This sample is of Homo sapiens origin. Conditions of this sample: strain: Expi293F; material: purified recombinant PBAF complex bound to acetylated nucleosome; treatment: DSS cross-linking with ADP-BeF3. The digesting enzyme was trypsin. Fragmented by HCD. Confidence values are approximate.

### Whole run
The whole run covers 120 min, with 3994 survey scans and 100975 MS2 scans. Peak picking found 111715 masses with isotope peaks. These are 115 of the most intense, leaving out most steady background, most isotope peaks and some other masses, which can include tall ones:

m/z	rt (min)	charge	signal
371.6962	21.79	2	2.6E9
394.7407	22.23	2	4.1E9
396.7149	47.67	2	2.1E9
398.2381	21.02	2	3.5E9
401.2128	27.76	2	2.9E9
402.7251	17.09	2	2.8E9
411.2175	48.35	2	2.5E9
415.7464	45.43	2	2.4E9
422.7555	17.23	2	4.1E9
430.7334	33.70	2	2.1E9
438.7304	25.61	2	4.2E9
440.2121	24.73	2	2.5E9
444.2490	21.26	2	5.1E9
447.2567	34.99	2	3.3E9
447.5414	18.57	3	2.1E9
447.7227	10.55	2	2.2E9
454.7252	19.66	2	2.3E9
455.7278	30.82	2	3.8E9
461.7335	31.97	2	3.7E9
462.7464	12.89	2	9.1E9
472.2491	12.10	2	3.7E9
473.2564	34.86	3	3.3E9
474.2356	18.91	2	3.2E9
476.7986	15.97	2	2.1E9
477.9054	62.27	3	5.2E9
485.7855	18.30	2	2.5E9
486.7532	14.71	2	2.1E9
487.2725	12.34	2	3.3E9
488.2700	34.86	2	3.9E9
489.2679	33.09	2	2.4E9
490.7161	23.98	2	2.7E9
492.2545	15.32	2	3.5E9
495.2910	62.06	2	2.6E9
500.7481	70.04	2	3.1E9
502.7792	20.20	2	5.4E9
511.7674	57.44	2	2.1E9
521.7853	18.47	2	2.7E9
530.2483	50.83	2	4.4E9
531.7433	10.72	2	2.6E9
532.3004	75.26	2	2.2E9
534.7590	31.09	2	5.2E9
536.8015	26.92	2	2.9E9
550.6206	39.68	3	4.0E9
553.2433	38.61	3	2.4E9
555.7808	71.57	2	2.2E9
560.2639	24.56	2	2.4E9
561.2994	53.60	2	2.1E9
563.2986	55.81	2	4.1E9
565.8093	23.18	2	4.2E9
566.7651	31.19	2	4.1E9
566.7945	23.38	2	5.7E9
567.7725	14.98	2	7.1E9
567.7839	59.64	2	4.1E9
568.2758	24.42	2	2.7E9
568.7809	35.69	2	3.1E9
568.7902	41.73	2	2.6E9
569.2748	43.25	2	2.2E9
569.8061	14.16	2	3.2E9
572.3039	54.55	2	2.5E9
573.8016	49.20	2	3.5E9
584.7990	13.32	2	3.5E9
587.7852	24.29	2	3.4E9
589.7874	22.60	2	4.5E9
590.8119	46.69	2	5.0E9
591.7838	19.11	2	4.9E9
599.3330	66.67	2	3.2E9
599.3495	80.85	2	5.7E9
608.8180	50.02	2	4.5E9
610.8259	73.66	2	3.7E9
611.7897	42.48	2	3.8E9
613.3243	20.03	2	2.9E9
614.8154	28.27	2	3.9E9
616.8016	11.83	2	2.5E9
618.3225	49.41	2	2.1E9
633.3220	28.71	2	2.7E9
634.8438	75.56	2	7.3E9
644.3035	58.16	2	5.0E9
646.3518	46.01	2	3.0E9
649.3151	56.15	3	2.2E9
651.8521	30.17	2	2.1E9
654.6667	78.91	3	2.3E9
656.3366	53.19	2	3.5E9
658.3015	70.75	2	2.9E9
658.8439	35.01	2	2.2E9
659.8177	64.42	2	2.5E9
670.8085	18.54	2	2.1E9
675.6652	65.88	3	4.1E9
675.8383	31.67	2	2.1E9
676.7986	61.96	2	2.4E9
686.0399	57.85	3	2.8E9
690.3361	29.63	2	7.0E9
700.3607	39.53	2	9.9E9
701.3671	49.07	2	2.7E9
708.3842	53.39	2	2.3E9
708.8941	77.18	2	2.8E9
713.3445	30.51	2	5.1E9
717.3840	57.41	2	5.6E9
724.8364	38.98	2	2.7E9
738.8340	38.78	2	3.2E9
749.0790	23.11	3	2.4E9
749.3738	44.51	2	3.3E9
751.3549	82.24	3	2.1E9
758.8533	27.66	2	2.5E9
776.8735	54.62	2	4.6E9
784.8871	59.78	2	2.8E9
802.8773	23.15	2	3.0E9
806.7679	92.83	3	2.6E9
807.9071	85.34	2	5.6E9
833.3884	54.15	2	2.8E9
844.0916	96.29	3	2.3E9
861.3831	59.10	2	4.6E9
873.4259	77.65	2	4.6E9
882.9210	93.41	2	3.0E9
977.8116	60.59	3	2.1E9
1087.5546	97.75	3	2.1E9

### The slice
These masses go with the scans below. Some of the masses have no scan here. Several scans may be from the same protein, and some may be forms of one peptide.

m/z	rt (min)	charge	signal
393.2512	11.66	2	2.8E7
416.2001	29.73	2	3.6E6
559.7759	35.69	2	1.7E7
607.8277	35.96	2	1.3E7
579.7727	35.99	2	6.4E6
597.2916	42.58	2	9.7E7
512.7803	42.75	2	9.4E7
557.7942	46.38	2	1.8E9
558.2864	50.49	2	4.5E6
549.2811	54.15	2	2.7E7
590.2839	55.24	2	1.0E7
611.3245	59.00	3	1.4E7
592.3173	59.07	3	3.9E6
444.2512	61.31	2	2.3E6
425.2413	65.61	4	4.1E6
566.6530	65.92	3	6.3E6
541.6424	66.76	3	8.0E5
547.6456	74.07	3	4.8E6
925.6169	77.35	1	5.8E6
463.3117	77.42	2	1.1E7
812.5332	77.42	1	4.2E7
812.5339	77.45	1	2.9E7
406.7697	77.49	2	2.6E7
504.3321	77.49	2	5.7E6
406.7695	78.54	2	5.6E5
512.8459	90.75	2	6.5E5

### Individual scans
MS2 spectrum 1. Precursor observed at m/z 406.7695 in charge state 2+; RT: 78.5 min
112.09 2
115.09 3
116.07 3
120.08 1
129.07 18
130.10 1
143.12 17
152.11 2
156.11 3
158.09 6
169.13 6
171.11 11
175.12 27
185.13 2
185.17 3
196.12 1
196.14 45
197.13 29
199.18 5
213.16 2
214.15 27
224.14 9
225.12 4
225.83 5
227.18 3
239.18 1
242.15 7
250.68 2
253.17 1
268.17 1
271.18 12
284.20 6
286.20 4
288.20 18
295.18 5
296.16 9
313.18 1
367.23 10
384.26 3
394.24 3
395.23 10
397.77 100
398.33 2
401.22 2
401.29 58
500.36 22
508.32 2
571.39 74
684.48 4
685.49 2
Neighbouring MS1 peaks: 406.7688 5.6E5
Best hit: QIAVILR (very strong)
Source protein: AT-rich interactive domain-containing protein 2 (ARID2, Q68CP9)
Matched peaks:
112.09 R-NH3 immonium
143.12 int AV-CO
158.09 y1-NH3
171.11 int AV
175.12 y1
185.13 int IA
185.17 int VI-CO
199.18 int IL-CO
213.16 int VI
214.15 a2
224.14 b2-H2O
225.12 b2-NH3
227.18 int IL
242.15 b2
250.68 y4^2
271.18 y2-NH3
284.20 int IAV
286.20 y5^2
288.20 y2
295.18 b3-H2O
296.16 b3-NH3
313.18 b3
384.26 y3-NH3
394.24 b4-H2O
395.23 b4-NH3
397.77 precursor-H2O^2
401.29 y3
500.36 y4
571.39 y5
684.48 y6

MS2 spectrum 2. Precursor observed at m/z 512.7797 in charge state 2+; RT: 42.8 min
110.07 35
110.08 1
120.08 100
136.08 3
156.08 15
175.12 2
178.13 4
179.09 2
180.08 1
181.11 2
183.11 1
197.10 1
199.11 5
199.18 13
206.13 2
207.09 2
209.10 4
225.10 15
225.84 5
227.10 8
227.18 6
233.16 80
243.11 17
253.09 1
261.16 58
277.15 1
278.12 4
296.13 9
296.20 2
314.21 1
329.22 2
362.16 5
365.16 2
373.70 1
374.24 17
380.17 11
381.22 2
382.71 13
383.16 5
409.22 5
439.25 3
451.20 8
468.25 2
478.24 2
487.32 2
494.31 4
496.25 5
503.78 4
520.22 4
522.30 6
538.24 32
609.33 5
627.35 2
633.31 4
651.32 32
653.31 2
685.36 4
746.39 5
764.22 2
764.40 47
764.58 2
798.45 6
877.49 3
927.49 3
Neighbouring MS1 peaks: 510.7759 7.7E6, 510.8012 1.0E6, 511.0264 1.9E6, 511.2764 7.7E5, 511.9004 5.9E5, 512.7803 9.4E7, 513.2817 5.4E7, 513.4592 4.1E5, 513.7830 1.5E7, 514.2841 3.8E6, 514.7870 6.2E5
Best hit: FLLLSAHSH (very strong)
Source protein: AT-rich interactive domain-containing protein 2 (ARID2, Q68CP9)
Matched peaks:
110.07 H immonium
120.08 F immonium
156.08 y1
181.11 int AH-CO
199.18 int LL-CO
209.10 int AH
225.10 y2-H2O
227.18 int LL
233.16 a2
243.11 y2
261.16 b2
278.12 int SAH-H2O
296.13 int SAH
296.20 int LLS-H2O
314.21 int LLS
362.16 y3-H2O
373.70 y7-H2O^2
374.24 b3
380.17 y3
382.71 y7^2
383.16 int SAHS
409.22 int LSAH
439.25 y8^2
451.20 y4
487.32 b4
503.78 precursor-H2O^2
520.22 y5-H2O
538.24 y5
633.31 y6-H2O
651.32 y6
746.39 y7-H2O
764.40 y7
877.49 y8

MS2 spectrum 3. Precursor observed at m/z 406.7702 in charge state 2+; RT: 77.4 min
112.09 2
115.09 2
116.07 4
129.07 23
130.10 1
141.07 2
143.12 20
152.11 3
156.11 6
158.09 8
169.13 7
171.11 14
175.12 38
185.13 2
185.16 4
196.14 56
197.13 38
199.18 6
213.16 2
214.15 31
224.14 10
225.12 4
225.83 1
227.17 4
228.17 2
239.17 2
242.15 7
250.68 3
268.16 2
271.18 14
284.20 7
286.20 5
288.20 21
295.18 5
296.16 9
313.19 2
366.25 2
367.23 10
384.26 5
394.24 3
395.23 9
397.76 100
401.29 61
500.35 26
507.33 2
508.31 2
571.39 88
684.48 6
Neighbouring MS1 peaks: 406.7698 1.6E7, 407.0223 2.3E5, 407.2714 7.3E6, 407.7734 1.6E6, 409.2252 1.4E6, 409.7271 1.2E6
The same precursor as scan 1. Recurring here: that scan's y1, y2, y3, y4, y4^2, y5, y5^2 and y6.
Best hit: QIAVILR (very strong)
Source protein: AT-rich interactive domain-containing protein 2 (ARID2, Q68CP9)
Matched peaks:
112.09 R-NH3 immonium
143.12 int AV-CO
158.09 y1-NH3
171.11 int AV
175.12 y1
185.13 int IA
185.16 int VI-CO
199.18 int IL-CO
213.16 int VI
214.15 a2
224.14 b2-H2O
225.12 b2-NH3
227.17 int IL
242.15 b2
250.68 y4^2
271.18 y2-NH3
284.20 int IAV
286.20 y5^2
288.20 y2
295.18 b3-H2O
296.16 b3-NH3
313.19 b3
384.26 y3-NH3
394.24 b4-H2O
395.23 b4-NH3
397.76 precursor-H2O^2
401.29 y3
500.35 y4
507.33 b5-H2O
508.31 b5-NH3
571.39 y5
684.48 y6

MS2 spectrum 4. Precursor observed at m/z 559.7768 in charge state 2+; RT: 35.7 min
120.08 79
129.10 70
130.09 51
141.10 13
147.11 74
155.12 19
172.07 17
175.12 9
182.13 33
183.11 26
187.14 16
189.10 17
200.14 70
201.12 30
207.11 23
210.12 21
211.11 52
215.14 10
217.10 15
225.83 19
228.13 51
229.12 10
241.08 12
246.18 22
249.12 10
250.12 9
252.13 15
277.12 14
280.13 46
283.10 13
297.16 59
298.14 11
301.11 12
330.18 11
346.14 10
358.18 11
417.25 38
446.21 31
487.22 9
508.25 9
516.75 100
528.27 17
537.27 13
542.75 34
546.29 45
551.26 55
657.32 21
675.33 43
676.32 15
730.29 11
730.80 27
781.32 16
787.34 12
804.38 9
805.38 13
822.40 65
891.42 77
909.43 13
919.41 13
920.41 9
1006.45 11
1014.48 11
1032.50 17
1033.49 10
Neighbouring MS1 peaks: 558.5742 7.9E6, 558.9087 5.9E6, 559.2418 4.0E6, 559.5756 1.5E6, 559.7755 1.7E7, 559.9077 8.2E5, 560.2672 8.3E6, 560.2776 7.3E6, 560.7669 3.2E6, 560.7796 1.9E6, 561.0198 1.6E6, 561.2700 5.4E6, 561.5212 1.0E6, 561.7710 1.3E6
Best hit: NLS[Dehydrated]FEEGNVK (strong)
Source protein: AT-rich interactive domain-containing protein 2 (ARID2, Q68CP9)
Matched peaks:
120.08 F immonium
129.10 y1-H2O
130.09 y1-NH3
147.11 y1
155.12 int LS[Dehydrated]-CO
172.07 int GN
183.11 int LS[Dehydrated]
189.10 int S[Dehydrated]F-CO
200.14 a2
210.12 b2-H2O
211.11 b2-NH3
217.10 int S[Dehydrated]F
228.13 b2
246.18 y2
249.12 int FE-CO
277.12 int FE
280.13 b3-NH3
283.10 int EGN-H2O
297.16 b3
301.11 int EGN
330.18 int LS[Dehydrated]F
346.14 int S[Dehydrated]FE
417.25 y4
446.21 y8^2
528.27 y5-H2O
546.29 y5
551.26 precursor-NH3^2
657.32 y6-H2O
675.33 y6
804.38 y7-H2O
805.38 y7-NH3
822.40 y7
891.42 y8

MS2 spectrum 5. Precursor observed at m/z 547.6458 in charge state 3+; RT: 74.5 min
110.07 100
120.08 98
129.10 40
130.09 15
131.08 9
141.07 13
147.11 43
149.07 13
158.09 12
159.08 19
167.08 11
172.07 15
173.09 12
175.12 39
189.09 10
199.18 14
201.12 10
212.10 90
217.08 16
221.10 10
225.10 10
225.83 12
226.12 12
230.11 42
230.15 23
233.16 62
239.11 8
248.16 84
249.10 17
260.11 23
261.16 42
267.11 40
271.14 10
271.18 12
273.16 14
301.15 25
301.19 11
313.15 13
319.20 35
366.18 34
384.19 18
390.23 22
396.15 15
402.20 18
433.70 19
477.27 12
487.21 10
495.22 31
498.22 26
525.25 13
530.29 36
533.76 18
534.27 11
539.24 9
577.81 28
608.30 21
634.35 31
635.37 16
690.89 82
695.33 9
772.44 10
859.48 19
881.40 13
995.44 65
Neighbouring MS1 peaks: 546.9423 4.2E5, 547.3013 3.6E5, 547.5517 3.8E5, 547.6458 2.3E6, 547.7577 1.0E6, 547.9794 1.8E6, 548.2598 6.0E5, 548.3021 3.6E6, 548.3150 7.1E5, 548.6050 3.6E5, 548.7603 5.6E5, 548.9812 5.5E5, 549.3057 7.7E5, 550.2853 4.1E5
Compared with scan 2, this peptide measures about 616.37 Da heavier. Shared peaks include that scan's b2. Shifted by that mass, divided by the ion's charge: that scan's y1 to 772.44 (y6 here), y2 to 859.48 (y7 here), y7^2 to 690.89 (y12^2 here).
Best hit: FLLLSAHSHFISLR (strong)
Source protein: AT-rich interactive domain-containing protein 2 (ARID2, Q68CP9)
Matched peaks:
110.07 H immonium
120.08 F immonium
158.09 y1-NH3
175.12 y1
233.16 a2
261.16 b2
271.18 y2-NH3
577.81 y10^2
634.35 y11^2
690.89 y12^2
772.44 y6
859.48 y7

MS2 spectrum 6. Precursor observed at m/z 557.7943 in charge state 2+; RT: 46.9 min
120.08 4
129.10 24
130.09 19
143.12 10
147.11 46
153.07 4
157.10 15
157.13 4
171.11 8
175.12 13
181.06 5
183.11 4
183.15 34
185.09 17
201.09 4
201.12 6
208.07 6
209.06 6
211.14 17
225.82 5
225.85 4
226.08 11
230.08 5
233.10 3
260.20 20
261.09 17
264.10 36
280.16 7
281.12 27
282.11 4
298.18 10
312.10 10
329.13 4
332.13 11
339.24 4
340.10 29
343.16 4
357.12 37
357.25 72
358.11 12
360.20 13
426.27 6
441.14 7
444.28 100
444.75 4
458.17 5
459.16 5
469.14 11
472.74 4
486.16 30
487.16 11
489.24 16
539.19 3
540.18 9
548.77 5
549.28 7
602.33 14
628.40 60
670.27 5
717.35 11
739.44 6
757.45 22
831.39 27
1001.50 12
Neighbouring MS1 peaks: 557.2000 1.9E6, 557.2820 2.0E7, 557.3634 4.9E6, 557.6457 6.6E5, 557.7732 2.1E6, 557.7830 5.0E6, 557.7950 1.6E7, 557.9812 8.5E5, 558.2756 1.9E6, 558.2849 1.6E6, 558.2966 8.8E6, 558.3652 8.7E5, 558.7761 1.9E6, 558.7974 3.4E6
Best hit: LGINDIEGQR (strong)
Source protein: AT-rich interactive domain-containing protein 2 (ARID2, Q68CP9)
Matched peaks:
143.12 a2
171.11 b2
175.12 y1
360.20 y3
472.74 y8^2
489.24 y4
549.28 precursor-NH3^2
602.33 y5
717.35 y6
831.39 y7
1001.50 y9

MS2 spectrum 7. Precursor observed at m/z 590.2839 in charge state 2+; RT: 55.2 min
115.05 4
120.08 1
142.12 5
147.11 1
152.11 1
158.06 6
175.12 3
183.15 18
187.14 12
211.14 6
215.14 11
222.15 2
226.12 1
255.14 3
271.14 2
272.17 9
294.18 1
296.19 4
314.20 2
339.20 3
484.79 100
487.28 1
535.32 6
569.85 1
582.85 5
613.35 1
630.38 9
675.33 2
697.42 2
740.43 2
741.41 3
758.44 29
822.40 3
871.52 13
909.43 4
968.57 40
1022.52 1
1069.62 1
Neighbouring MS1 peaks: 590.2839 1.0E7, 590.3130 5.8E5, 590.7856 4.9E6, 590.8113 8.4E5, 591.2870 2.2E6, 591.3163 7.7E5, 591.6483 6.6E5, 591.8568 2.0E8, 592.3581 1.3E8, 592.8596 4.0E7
Best hit: [Carbamyl]-NLSFEEGNVK (weak)
Source protein: AT-rich interactive domain-containing protein 2 (ARID2, Q68CP9), if the peptide is right
Matched peaks:
120.08 F immonium
147.11 y1
158.06 b1
271.14 b2
675.33 y6
822.40 y7
909.43 y8
1022.52 y9

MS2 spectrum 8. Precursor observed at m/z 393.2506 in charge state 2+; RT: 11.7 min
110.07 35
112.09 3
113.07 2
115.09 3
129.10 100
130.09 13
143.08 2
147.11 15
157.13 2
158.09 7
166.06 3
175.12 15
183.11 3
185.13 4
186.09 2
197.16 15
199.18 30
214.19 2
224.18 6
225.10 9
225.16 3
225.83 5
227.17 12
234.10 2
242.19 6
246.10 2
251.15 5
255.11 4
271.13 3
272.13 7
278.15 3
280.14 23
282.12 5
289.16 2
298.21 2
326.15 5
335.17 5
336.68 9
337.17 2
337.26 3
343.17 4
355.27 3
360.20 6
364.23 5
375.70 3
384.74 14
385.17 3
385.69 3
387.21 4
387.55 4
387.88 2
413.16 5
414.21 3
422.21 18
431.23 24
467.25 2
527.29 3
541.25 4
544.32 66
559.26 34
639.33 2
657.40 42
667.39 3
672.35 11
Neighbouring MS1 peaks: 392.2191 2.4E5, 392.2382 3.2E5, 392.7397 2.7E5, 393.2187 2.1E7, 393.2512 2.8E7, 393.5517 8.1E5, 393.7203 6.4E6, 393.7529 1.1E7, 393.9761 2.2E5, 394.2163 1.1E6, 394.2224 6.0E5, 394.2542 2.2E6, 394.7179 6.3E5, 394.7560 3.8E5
Best hit: KLLAANR (very strong)
Source protein: AT-rich interactive domain-containing protein 2 (ARID2, Q68CP9)
Matched peaks:
112.09 R-NH3 immonium
158.09 y1-NH3
175.12 y1
214.19 a2
224.18 b2-H2O
225.16 b2-NH3
242.19 b2
272.13 y2-NH3
289.16 y2
298.21 int LLA
337.26 b3-H2O
343.17 y3-NH3
355.27 b3
360.20 y3
384.74 precursor-NH3^2
414.21 y4-NH3
431.23 y4
527.29 y5-NH3
544.32 y5
657.40 y6

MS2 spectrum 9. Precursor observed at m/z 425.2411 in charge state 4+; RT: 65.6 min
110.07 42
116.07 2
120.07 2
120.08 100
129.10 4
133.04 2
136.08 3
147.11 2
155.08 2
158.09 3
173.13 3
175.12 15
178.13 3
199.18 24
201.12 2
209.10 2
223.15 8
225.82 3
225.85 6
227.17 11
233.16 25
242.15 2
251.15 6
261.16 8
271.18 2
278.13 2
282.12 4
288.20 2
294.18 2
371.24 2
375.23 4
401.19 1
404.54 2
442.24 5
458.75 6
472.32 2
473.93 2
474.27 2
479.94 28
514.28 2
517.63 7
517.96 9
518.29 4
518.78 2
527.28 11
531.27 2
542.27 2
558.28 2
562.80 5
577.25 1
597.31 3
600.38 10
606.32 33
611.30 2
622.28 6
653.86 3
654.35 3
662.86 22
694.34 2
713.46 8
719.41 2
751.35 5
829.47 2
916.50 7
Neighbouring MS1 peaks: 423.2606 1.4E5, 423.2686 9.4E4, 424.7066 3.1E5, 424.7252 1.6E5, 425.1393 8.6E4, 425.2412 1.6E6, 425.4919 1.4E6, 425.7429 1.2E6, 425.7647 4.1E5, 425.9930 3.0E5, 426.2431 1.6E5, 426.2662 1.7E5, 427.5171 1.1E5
Compared with scan 5, this peptide measures about 57.02 Da heavier. Recurring here: that scan's b2 and y1. Shifted by that mass, divided by the ion's charge: that scan's y6 to 829.47, y7 to 916.50, y10^2 to 606.32, y11^2 to 662.86.
Best hit: FLLLSAHSH[Carbamidomethyl]FISLR (moderate)
Source protein: AT-rich interactive domain-containing protein 2 (ARID2, Q68CP9), if the peptide is right
Matched peaks:
110.07 H immonium
120.08 F immonium
158.09 y1-NH3
173.13 int LS-CO
175.12 y1
199.18 int LL-CO
201.12 int LS
209.10 int AH
227.17 int LL
233.16 a2
261.16 b2
271.18 y2-NH3
282.12 int SH[Carbamidomethyl]
288.20 y2
375.23 y3
404.54 y10^3
442.24 y11^3
458.75 y7^2
479.94 y12^3
517.63 y13^3
517.96 y13^3 13C
527.28 y8^2
542.27 int SH[Carbamidomethyl]FI
562.80 y9^2
597.31 y10-H2O^2
606.32 y10^2
653.86 y11-H2O^2
654.35 y11-NH3^2
662.86 y11^2
829.47 y6
916.50 y7

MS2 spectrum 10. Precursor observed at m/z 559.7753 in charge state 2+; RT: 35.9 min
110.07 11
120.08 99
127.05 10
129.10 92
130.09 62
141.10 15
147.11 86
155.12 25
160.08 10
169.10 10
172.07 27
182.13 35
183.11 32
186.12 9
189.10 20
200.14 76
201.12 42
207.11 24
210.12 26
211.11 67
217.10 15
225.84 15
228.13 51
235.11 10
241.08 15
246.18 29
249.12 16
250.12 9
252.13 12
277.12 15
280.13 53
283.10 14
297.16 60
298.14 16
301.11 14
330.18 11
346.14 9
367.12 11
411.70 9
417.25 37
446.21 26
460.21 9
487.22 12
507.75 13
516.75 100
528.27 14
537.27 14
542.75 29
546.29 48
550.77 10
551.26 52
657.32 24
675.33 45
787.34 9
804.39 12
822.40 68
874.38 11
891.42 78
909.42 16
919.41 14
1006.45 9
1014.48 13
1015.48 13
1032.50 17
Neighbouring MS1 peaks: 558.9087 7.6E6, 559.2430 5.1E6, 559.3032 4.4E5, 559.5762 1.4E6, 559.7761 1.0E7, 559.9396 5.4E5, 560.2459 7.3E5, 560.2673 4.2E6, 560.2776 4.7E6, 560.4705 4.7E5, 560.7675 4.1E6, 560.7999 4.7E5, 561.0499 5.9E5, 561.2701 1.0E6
Same precursor as scan 4 and at about the same time. The peaks in common include that scan's y1, y2, y4, y5, y6, y7, y8 and y8^2.
Best hit: NLS[Dehydrated]FEEGNVK (strong)
Source protein: AT-rich interactive domain-containing protein 2 (ARID2, Q68CP9)
Matched peaks:
120.08 F immonium
129.10 y1-H2O
130.09 y1-NH3
147.11 y1
155.12 int LS[Dehydrated]-CO
172.07 int GN
183.11 int LS[Dehydrated]
189.10 int S[Dehydrated]F-CO
200.14 a2
210.12 b2-H2O
211.11 b2-NH3
217.10 int S[Dehydrated]F
228.13 b2
246.18 y2
249.12 int FE-CO
277.12 int FE
280.13 b3-NH3
283.10 int EGN-H2O
297.16 b3
301.11 int EGN
330.18 int LS[Dehydrated]F
346.14 int S[Dehydrated]FE
411.70 y7^2
417.25 y4
446.21 y8^2
528.27 y5-H2O
546.29 y5
550.77 precursor-H2O^2
551.26 precursor-NH3^2
657.32 y6-H2O
675.33 y6
804.39 y7-H2O
822.40 y7
891.42 y8

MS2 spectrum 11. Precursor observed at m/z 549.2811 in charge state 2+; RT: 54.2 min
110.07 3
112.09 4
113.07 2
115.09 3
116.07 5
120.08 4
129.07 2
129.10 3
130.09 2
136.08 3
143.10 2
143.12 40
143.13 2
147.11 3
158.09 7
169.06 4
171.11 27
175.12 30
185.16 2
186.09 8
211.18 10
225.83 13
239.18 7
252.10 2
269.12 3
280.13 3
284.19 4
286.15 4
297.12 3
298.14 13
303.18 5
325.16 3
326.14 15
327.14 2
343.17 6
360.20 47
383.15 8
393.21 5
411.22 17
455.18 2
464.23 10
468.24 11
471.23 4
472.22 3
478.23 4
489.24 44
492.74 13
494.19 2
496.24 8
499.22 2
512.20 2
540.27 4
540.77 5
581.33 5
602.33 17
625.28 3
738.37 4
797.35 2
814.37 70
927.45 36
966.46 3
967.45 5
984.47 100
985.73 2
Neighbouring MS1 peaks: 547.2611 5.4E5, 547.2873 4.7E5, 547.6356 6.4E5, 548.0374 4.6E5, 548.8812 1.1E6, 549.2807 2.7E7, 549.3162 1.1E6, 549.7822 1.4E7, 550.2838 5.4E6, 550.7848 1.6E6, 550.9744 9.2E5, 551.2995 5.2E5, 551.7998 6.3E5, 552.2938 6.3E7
Relative to scan 6, this peptide measures about 17.03 Da lighter. Shared peaks include that scan's b2, y1, y3, y4 and y5. Shifted by that mass, divided by the ion's charge: scan 6's y7 to 814.37, y8^2 to 464.23, y9 to 984.47.
Best hit: LGIN[Ammonia-loss]DIEGQR (moderate)
Source protein: AT-rich interactive domain-containing protein 2 (ARID2, Q68CP9), if the peptide is right
Matched peaks:
112.09 R-NH3 immonium
143.12 a2
158.09 y1-NH3
171.11 b2
175.12 y1
186.09 int GQ
284.19 b3
286.15 y2-NH3
303.18 y2
343.17 y3-NH3
360.20 y3
383.15 int GIN[Ammonia-loss]D
464.23 y8^2
468.24 a5
471.23 y4-H2O
472.22 y4-NH3
478.23 b5-H2O
489.24 y4
492.74 y9^2
496.24 b5
540.27 precursor-H2O^2
540.77 precursor-NH3^2
602.33 y5
738.37 b7
814.37 y7
927.45 y8
966.46 y9-H2O
967.45 y9-NH3
984.47 y9

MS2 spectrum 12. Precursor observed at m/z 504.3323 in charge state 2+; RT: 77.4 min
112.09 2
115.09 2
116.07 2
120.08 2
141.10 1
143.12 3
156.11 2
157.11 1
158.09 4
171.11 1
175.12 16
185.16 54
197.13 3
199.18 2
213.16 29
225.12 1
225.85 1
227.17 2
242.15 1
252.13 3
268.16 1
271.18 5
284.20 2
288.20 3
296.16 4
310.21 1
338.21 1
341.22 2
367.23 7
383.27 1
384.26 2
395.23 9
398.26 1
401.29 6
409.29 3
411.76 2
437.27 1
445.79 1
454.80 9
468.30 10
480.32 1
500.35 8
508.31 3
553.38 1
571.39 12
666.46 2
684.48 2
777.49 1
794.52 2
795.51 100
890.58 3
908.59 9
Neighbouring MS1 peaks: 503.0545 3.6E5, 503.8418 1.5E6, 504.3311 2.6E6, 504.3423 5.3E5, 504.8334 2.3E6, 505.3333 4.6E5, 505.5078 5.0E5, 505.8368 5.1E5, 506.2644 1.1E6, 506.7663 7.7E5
Against scan 3, this peptide measures about 195.12 Da heavier. The two peak together, so the shorter may have broken off the longer in the ion source. Recurring here: scan 3's y1, y2, y3, y4, y5 and y6. Shifted by that mass: scan 3's b2 to 437.27 (b4 here), b3 to 508.31 (b5 here).
Best hit: VLQ[Ammonia-loss]IAVILR (moderate)
Source protein: AT-rich interactive domain-containing protein 2 (ARID2, Q68CP9), if the peptide is right
Matched peaks:
112.09 R-NH3 immonium
143.12 int AV-CO
157.11 y1-H2O
158.09 y1-NH3
171.11 int AV
175.12 y1
185.16 a2
197.13 int LQ[Ammonia-loss]-CO
199.18 int IL-CO
213.16 b2
225.12 int LQ[Ammonia-loss]
227.17 int IL
271.18 y2-NH3
284.20 int IAV
288.20 y2
296.16 int Q[Ammonia-loss]IA
338.21 int LQ[Ammonia-loss]I
383.27 y3-H2O
384.26 y3-NH3
395.23 int Q[Ammonia-loss]IAV
398.26 y7^2
401.29 y3
437.27 b4
454.80 y8^2
480.32 a5
500.35 y4
508.31 b5
571.39 y5
684.48 y6
795.51 y7
908.59 y8

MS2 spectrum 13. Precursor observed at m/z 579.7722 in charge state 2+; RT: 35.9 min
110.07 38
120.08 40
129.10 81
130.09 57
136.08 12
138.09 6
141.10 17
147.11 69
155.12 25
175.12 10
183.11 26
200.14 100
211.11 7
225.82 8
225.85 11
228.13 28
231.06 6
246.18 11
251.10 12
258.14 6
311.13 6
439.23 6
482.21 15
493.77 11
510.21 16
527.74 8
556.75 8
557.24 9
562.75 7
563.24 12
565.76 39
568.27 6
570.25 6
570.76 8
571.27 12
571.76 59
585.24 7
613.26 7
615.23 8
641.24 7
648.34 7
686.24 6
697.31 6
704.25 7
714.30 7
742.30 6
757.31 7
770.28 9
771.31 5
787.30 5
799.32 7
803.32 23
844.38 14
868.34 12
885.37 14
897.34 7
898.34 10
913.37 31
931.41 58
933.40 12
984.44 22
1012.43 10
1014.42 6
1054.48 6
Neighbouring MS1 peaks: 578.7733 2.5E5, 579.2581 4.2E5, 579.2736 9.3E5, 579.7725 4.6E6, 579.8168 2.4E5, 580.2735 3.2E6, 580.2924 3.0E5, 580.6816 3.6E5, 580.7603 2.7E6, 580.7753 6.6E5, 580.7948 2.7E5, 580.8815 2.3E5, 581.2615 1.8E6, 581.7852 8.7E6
Relative to scan 4, the neutral mass is about 39.99 Da heavier. The peaks in common include that scan's b2, y1 and y2. Shifted by that mass: that scan's y8 to 931.41.
Best hit: NLSFEEGNVK + a sodium ion in place of a proton (+21.982 Da) (site open) (strong)
Source protein: AT-rich interactive domain-containing protein 2 (ARID2, Q68CP9)
Matched peaks:
120.08 F immonium
129.10 y1-H2O
130.09 y1-NH3
147.11 y1
200.14 a2
211.11 b2-NH3
228.13 b2
246.18 y2
570.76 precursor-H2O^2
571.27 precursor-NH3^2
613.26 b5
697.31 y6
742.30 b6
799.32 b7
844.38 y7
885.37 a8
913.37 b8
931.41 y8
984.44 a9
1012.43 b9

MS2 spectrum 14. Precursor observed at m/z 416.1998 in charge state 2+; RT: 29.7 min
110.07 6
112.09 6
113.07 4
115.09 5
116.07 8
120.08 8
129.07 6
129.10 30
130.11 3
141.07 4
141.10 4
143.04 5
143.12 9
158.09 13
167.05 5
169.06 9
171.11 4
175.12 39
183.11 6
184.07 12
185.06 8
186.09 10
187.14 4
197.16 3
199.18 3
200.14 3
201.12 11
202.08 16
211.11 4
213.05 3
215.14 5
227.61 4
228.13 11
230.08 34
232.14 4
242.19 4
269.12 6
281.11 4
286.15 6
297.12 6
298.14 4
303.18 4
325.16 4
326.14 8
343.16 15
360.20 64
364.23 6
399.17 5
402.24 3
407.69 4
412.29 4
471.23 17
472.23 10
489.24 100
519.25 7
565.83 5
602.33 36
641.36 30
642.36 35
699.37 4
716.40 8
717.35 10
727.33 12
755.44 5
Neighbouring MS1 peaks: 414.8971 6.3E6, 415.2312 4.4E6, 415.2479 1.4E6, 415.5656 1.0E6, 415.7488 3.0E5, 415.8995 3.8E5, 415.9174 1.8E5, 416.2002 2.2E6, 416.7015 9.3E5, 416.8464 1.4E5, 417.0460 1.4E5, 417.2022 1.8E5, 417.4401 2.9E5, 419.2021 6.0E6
Against scan 6, the neutral mass is about 283.19 Da lighter. Recurring here: scan 6's y1, y3, y4, y5 and y6.
Best hit: NDIEGQR (very strong)
Source protein: AT-rich interactive domain-containing protein 2 (ARID2, Q68CP9)
Matched peaks:
112.09 R-NH3 immonium
158.09 y1-NH3
175.12 y1
186.09 int GQ
202.08 a2
213.05 b2-NH3
230.08 b2
286.15 y2-NH3
303.18 y2
343.16 b3
360.20 y3
407.69 precursor-NH3^2
471.23 y4-H2O
489.24 y4
602.33 y5
717.35 y6

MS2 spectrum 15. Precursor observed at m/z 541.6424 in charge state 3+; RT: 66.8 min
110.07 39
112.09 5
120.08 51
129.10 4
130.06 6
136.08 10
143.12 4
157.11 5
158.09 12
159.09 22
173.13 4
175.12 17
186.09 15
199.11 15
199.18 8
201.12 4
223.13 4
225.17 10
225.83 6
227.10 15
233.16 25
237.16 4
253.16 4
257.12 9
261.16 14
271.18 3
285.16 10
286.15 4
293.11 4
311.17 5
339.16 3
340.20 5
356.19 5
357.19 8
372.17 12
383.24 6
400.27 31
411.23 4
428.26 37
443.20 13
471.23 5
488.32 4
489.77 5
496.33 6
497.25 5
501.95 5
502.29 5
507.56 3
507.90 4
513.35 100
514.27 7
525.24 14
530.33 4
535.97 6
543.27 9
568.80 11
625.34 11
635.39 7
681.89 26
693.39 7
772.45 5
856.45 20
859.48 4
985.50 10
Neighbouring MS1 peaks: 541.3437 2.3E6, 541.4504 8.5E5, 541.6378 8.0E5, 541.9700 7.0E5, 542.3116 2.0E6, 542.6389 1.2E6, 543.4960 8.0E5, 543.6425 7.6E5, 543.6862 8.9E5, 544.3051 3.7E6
Compared with scan 5, this peptide measures about 18.01 Da lighter. Recurring here: scan 5's b2, y1 and y6. Moved by the same mass, divided by the ion's charge: that scan's y10^2 to 568.80, y11^2 to 625.34, y12^2 to 681.89.
Best hit: FLLLSAHS[Dehydrated]HFISLR (weak); else FLLLS[Dehydrated]AHSHFISLR (very weak)
Source protein: AT-rich interactive domain-containing protein 2 (ARID2, Q68CP9), if the peptide is right
Matched peaks, taking the likeliest candidate:
110.07 H immonium
112.09 R-NH3 immonium
120.08 F immonium
157.11 y1-H2O
158.09 y1-NH3
175.12 y1
233.16 a2
261.16 b2
271.18 y2-NH3
488.32 y4
489.77 y8^2
535.97 precursor-NH3^3
568.80 y10^2
625.34 y11^2
635.39 y5
681.89 y12^2
772.45 y6

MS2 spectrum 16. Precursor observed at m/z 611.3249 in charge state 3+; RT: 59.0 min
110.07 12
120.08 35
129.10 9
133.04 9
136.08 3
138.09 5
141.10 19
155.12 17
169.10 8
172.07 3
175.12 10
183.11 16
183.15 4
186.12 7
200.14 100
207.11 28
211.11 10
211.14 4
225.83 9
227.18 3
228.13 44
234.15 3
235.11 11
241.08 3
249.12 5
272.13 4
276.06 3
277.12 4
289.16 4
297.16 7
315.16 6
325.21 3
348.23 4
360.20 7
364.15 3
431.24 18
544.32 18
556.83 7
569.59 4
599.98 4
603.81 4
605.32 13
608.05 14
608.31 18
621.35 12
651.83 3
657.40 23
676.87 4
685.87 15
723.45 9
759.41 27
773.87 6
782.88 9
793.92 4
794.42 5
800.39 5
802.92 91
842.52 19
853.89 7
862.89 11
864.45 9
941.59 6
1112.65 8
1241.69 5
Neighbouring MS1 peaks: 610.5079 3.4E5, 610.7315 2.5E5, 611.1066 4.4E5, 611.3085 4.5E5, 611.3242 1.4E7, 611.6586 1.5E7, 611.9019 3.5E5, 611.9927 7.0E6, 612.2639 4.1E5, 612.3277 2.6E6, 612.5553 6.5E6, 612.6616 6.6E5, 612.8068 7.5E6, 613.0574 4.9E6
Compared with scan 8, the neutral mass is about 1046.47 Da heavier. Shared peaks include scan 8's y1, y2, y3, y4, y5 and y6.
Best hit: NLSFEEGNVK[Carbamidomethyl]LLAANR (strong)
Source protein: AT-rich interactive domain-containing protein 2 (ARID2, Q68CP9)
Matched peaks:
120.08 F immonium
172.07 int GN
175.12 y1
200.14 a2
207.11 int SF-CO
211.11 b2-NH3
227.18 int LL
228.13 b2
235.11 int SF
249.12 int FE-CO
272.13 y2-NH3
277.12 int FE
289.16 y2
297.16 b3-H2O
315.16 b3
360.20 y3
364.15 int SFE
431.24 y4
544.32 y5
556.83 y10^2
605.32 precursor-H2O^3
621.35 y11^2
657.40 y6
676.87 y12-H2O^2
685.87 y12^2
759.41 y13^2
793.92 y14-H2O^2
794.42 y14-NH3^2
802.92 y14^2
842.52 y7
941.59 y8
1112.65 y10
1241.69 y11

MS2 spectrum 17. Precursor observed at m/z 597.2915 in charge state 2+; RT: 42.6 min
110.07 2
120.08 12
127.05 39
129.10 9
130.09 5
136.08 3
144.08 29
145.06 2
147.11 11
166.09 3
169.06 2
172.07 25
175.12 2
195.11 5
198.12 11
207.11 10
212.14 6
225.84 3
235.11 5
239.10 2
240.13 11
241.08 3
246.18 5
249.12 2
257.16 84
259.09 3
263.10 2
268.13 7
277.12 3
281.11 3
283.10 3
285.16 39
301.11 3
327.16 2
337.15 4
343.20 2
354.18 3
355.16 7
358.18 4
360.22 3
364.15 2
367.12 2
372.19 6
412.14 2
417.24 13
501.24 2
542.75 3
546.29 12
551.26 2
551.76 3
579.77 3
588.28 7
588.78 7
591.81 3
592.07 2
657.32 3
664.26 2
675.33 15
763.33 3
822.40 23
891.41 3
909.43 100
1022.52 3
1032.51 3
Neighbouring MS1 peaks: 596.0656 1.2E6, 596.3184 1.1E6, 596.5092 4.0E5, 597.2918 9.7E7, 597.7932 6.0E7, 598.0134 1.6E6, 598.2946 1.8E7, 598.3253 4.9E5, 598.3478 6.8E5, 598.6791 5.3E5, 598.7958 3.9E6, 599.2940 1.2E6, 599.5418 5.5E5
Relative to scan 4, this peptide measures about 75.03 Da heavier. Recurring here: that scan's y1, y2, y4, y5, y6 and y7. Shifted by that mass: scan 4's b3 to 372.19.
Best hit: [Carbamidomethyl]-NLSFEEGNVK (strong)
Source protein: AT-rich interactive domain-containing protein 2 (ARID2, Q68CP9)
Matched peaks:
120.08 F immonium
129.10 y1-H2O
130.09 y1-NH3
144.08 a1
147.11 y1
172.07 b1
207.11 int SF-CO
235.11 int SF
241.08 int EE-H2O
246.18 y2
249.12 int FE-CO
257.16 a2
259.09 int EE
268.13 b2-NH3
277.12 int FE
283.10 int EGN-H2O
285.16 b2
301.11 int EGN
343.20 y3-NH3
354.18 b3-H2O
355.16 b3-NH3
360.22 y3
364.15 int SFE
372.19 b3
417.24 y4
501.24 b4-H2O
546.29 y5
588.28 precursor-H2O^2
588.78 precursor-NH3^2
657.32 y6-H2O
675.33 y6
822.40 y7
891.41 y8-H2O
909.43 y8
1022.52 y9

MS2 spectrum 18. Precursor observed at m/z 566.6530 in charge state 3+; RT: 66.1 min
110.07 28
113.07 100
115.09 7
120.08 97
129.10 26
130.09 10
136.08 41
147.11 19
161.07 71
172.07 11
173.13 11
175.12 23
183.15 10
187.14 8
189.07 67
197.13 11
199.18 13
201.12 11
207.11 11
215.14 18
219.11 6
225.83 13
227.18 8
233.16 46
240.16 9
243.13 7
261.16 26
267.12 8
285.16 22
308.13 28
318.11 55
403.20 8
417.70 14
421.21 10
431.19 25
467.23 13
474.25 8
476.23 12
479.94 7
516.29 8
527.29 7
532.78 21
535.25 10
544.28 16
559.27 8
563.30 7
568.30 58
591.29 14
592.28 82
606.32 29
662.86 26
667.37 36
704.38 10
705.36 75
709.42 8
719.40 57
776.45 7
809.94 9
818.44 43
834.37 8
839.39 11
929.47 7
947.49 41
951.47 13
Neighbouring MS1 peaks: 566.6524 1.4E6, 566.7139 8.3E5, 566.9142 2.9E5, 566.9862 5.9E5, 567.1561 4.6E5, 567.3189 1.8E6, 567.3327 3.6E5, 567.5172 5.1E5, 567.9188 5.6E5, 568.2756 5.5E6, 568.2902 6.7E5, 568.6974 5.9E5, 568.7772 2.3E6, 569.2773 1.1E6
Best hit: FLLLSAHSH[Carbamidomethyl]FISLR (very weak); else FLLLSAH[Carbamidomethyl]SHFISLR (very weak)
Source protein: AT-rich interactive domain-containing protein 2 (ARID2, Q68CP9), if the peptide is right
Matched peaks, taking the likeliest candidate:
110.07 H immonium
120.08 F immonium
175.12 y1
233.16 a2
261.16 b2
479.94 y12^3
527.29 y8^2
606.32 y10^2
662.86 y11^2
719.40 y12^2

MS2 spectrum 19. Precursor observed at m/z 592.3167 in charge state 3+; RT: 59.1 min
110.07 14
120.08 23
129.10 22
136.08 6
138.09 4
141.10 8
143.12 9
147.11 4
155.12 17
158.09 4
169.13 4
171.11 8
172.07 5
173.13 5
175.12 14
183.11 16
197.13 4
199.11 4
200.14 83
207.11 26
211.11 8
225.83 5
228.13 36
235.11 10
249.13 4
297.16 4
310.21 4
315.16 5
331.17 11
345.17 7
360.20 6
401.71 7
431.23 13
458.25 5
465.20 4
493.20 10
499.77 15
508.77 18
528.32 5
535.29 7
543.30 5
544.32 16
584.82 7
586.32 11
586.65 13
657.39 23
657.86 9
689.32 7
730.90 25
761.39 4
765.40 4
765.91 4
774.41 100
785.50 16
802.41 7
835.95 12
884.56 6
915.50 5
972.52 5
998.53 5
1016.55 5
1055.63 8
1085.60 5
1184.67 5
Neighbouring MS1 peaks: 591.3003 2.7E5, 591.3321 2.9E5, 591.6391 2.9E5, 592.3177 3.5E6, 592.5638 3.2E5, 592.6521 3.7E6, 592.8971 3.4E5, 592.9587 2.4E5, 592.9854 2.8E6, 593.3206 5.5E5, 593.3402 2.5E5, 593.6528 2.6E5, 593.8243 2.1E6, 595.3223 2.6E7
Against scan 16, this peptide measures about 57.02 Da lighter. Recurring here: scan 16's b2, b3, y1, y3, y4 and y5. Shifted by that mass, divided by the ion's charge: scan 16's y7 to 785.50, y8 to 884.56, y10 to 1055.63, y10^2 to 528.32, y11 to 1184.67.
Best hit: NLSFEEGNVKLLAANR (very strong)
Source protein: AT-rich interactive domain-containing protein 2 (ARID2, Q68CP9)
Matched peaks:
120.08 F immonium
158.09 y1-NH3
172.07 int GN
175.12 y1
200.14 a2
207.11 int SF-CO
211.11 b2-NH3
228.13 b2
235.11 int SF
297.16 b3-H2O
315.16 b3
360.20 y3
431.23 y4
528.32 y10^2
544.32 y5
586.32 precursor-H2O^3
586.65 precursor-NH3^3
730.90 y13^2
765.40 y14-H2O^2
765.91 y14-H2O^2 13C
774.41 y14^2
785.50 y7
884.56 y8
1055.63 y10
1184.67 y11

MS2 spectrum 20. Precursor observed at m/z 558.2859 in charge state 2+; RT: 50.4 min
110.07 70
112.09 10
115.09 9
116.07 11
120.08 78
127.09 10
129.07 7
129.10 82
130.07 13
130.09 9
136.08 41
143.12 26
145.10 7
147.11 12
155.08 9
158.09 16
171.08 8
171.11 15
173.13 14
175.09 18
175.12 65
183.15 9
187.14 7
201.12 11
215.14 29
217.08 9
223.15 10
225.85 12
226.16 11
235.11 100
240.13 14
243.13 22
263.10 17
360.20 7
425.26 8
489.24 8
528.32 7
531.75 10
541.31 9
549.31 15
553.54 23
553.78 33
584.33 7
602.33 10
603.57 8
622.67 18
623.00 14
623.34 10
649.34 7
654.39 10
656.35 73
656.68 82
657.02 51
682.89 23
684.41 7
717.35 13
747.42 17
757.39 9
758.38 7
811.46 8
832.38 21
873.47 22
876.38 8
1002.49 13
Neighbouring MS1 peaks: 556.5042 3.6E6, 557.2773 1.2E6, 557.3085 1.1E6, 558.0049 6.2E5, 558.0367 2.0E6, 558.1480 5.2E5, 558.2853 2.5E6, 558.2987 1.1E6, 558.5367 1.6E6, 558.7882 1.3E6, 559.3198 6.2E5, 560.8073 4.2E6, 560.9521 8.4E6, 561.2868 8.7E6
Compared with scan 6, the neutral mass is about 0.98 Da heavier. Shared peaks include that scan's b2, y1, y3, y4, y5 and y6. Moved by the same mass: scan 6's y7 to 832.38, y9 to 1002.49.
Best hit: LGIN[Deamidated]DIEGQR (strong)
Source protein: AT-rich interactive domain-containing protein 2 (ARID2, Q68CP9)
Matched peaks:
112.09 R-NH3 immonium
143.12 a2
158.09 y1-NH3
171.11 b2
175.12 y1
360.20 y3
489.24 y4
602.33 y5
717.35 y6
832.38 y7
1002.49 y9

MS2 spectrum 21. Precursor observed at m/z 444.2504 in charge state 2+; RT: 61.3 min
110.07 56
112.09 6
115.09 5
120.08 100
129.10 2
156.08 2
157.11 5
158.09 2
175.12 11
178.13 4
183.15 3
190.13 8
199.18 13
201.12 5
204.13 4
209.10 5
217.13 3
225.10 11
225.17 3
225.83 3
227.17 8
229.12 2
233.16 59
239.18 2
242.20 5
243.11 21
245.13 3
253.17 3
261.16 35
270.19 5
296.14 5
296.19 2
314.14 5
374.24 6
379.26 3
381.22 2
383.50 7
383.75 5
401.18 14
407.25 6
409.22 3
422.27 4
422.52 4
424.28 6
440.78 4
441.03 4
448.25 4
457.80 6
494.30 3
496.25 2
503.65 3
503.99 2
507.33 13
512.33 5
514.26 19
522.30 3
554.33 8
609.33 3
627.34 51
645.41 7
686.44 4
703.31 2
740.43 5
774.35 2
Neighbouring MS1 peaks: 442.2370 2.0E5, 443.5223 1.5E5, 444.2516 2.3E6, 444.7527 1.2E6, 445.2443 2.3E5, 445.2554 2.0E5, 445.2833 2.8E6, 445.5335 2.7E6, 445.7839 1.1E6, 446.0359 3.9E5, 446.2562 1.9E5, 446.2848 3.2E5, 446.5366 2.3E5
Relative to scan 2, this peptide measures about 137.06 Da lighter. Recurring here: that scan's b2 and b3. Shifted by that mass: that scan's y3 to 243.11 (y2 here), y4 to 314.14 (y3 here), y5 to 401.18 (y4 here), y6 to 514.26 (y5 here), y7 to 627.34 (y6 here).
Best hit: FLLLSAHS (very strong)
Source protein: AT-rich interactive domain-containing protein 2 (ARID2, Q68CP9)
Matched peaks:
110.07 H immonium
120.08 F immonium
199.18 int LL-CO
201.12 int LS
209.10 int AH
225.10 y2-H2O
227.17 int LL
233.16 a2
243.11 y2
261.16 b2
296.14 y3-H2O
314.14 y3
374.24 b3
401.18 y4
409.22 int LSAH
496.25 y5-H2O
514.26 y5
609.33 y6-H2O
627.34 y6
740.43 y7

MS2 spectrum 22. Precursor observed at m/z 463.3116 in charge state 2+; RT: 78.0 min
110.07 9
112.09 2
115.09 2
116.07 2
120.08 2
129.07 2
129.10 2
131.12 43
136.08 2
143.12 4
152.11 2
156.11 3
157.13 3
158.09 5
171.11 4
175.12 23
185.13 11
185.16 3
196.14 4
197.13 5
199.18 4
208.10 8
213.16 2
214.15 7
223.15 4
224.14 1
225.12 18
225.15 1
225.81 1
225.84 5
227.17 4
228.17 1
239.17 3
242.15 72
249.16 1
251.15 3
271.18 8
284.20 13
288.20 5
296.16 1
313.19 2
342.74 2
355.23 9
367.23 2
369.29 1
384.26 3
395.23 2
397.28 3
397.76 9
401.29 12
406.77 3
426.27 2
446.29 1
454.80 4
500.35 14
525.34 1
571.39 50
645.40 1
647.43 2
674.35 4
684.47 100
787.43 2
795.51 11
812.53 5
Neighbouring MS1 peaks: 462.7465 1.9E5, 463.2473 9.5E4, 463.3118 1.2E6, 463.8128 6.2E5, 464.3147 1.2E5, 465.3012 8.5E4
Against scan 3, this peptide measures about 113.08 Da heavier. Shared peaks include scan 3's y1, y2, y3, y4, y5 and y6. Shifted by that mass, divided by the ion's charge: scan 3's b2 to 355.23 (b3 here), b3 to 426.27 (b4 here), y5^2 to 342.74 (y6^2 here).
Best hit: LQIAVILR (very strong)
Source protein: AT-rich interactive domain-containing protein 2 (ARID2, Q68CP9)
Matched peaks:
112.09 R-NH3 immonium
143.12 int AV-CO
157.13 int IA-CO
158.09 y1-NH3
171.11 int AV
175.12 y1
185.13 int IA
185.16 int VI-CO
199.18 int IL-CO
213.16 int VI
214.15 a2
224.14 b2-H2O
225.12 b2-NH3
227.17 int IL
242.15 b2
271.18 y2-NH3
284.20 int IAV
288.20 y2
313.19 int QIA
342.74 y6^2
355.23 b3
384.26 y3-NH3
397.28 int IAVI
401.29 y3
406.77 y7^2
426.27 b4
454.80 precursor-NH3^2
500.35 y4
525.34 b5
571.39 y5
684.47 y6
795.51 y7-NH3
812.53 y7

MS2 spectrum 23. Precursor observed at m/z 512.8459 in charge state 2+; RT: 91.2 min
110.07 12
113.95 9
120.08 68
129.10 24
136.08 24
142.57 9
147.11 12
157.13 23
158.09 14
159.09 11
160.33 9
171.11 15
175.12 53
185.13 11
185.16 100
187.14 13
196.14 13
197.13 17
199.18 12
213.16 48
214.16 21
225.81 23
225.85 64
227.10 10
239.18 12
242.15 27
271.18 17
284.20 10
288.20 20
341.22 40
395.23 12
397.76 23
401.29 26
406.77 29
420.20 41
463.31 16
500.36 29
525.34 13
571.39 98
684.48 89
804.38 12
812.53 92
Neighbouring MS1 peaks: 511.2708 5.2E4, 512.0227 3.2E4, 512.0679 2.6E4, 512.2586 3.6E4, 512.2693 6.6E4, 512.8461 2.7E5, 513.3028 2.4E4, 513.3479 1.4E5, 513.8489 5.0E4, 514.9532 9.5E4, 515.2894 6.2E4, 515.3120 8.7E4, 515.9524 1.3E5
Against scan 22, the neutral mass is about 99.07 Da heavier. The peaks in common include scan 22's y1, y2, y3, y4, y5, y6, y7 and y7^2. Shifted by that mass: scan 22's b2 to 341.22 (b3 here), b4 to 525.34 (b5 here).
Best hit: VLQIAVILR (very strong)
Source protein: AT-rich interactive domain-containing protein 2 (ARID2, Q68CP9)
Matched peaks:
157.13 int IA-CO
158.09 y1-NH3
171.11 int AV
175.12 y1
185.13 int IA
185.16 a2
213.16 b2
214.16 int LQ-CO
242.15 int LQ
271.18 y2-NH3
284.20 int IAV
288.20 y2
341.22 b3
401.29 y3
406.77 y7^2
463.31 y8^2
500.36 y4
525.34 b5
571.39 y5
684.48 y6
812.53 y7

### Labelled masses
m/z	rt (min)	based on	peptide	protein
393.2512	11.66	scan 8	KLLAANR	ARID2
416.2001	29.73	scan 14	NDIEGQR	ARID2
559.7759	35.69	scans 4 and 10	NLS[Dehydrated]FEEGNVK	ARID2
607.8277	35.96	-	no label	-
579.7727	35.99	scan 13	NLSFEEGNVK, carrying a sodium ion in place of a proton (+21.982 Da) at an undetermined site	ARID2
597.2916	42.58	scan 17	[Carbamidomethyl]-NLSFEEGNVK	ARID2
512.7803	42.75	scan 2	FLLLSAHSH	ARID2
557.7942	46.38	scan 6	LGINDIEGQR	ARID2
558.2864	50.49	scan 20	LGIN[Deamidated]DIEGQR	ARID2
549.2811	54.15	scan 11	LGIN[Ammonia-loss]DIEGQR (uncertain)	ARID2, if the peptide is right
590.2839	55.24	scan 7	[Carbamyl]-NLSFEEGNVK (only a guess)	ARID2, if the peptide is right
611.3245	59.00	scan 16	NLSFEEGNVK[Carbamidomethyl]LLAANR	ARID2
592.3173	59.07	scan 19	NLSFEEGNVKLLAANR	ARID2
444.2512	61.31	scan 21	FLLLSAHS	ARID2
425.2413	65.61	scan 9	FLLLSAHSH[Carbamidomethyl]FISLR (uncertain)	ARID2, if the peptide is right
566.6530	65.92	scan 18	FLLLSAHSH[Carbamidomethyl]FISLR (only a guess)	ARID2, if the peptide is right
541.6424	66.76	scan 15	FLLLSAHS[Dehydrated]HFISLR (uncertain)	ARID2, if the peptide is right
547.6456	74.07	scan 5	FLLLSAHSHFISLR	ARID2
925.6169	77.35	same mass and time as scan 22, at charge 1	LQIAVILR	ARID2
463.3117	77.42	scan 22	LQIAVILR	ARID2
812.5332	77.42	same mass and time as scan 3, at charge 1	QIAVILR	ARID2
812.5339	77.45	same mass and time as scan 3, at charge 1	QIAVILR	ARID2
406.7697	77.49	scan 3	QIAVILR	ARID2
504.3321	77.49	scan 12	VLQ[Ammonia-loss]IAVILR (uncertain)	ARID2, if the peptide is right
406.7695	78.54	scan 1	QIAVILR	ARID2
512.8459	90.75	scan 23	VLQIAVILR	ARID2

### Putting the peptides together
- Scans 1, 2, 3, 4, 5, 6, 8, 10, 13, 14, 16, 17, 19, 20, 21, 22 and 23: 11 peptides of AT-rich interactive domain-containing protein 2 (ARID2, Q68CP9). These scans cover residues 276-310 and 315-328 of its 1835 residues. Scans 7, 9, 11, 12, 15 and 18 may belong here too.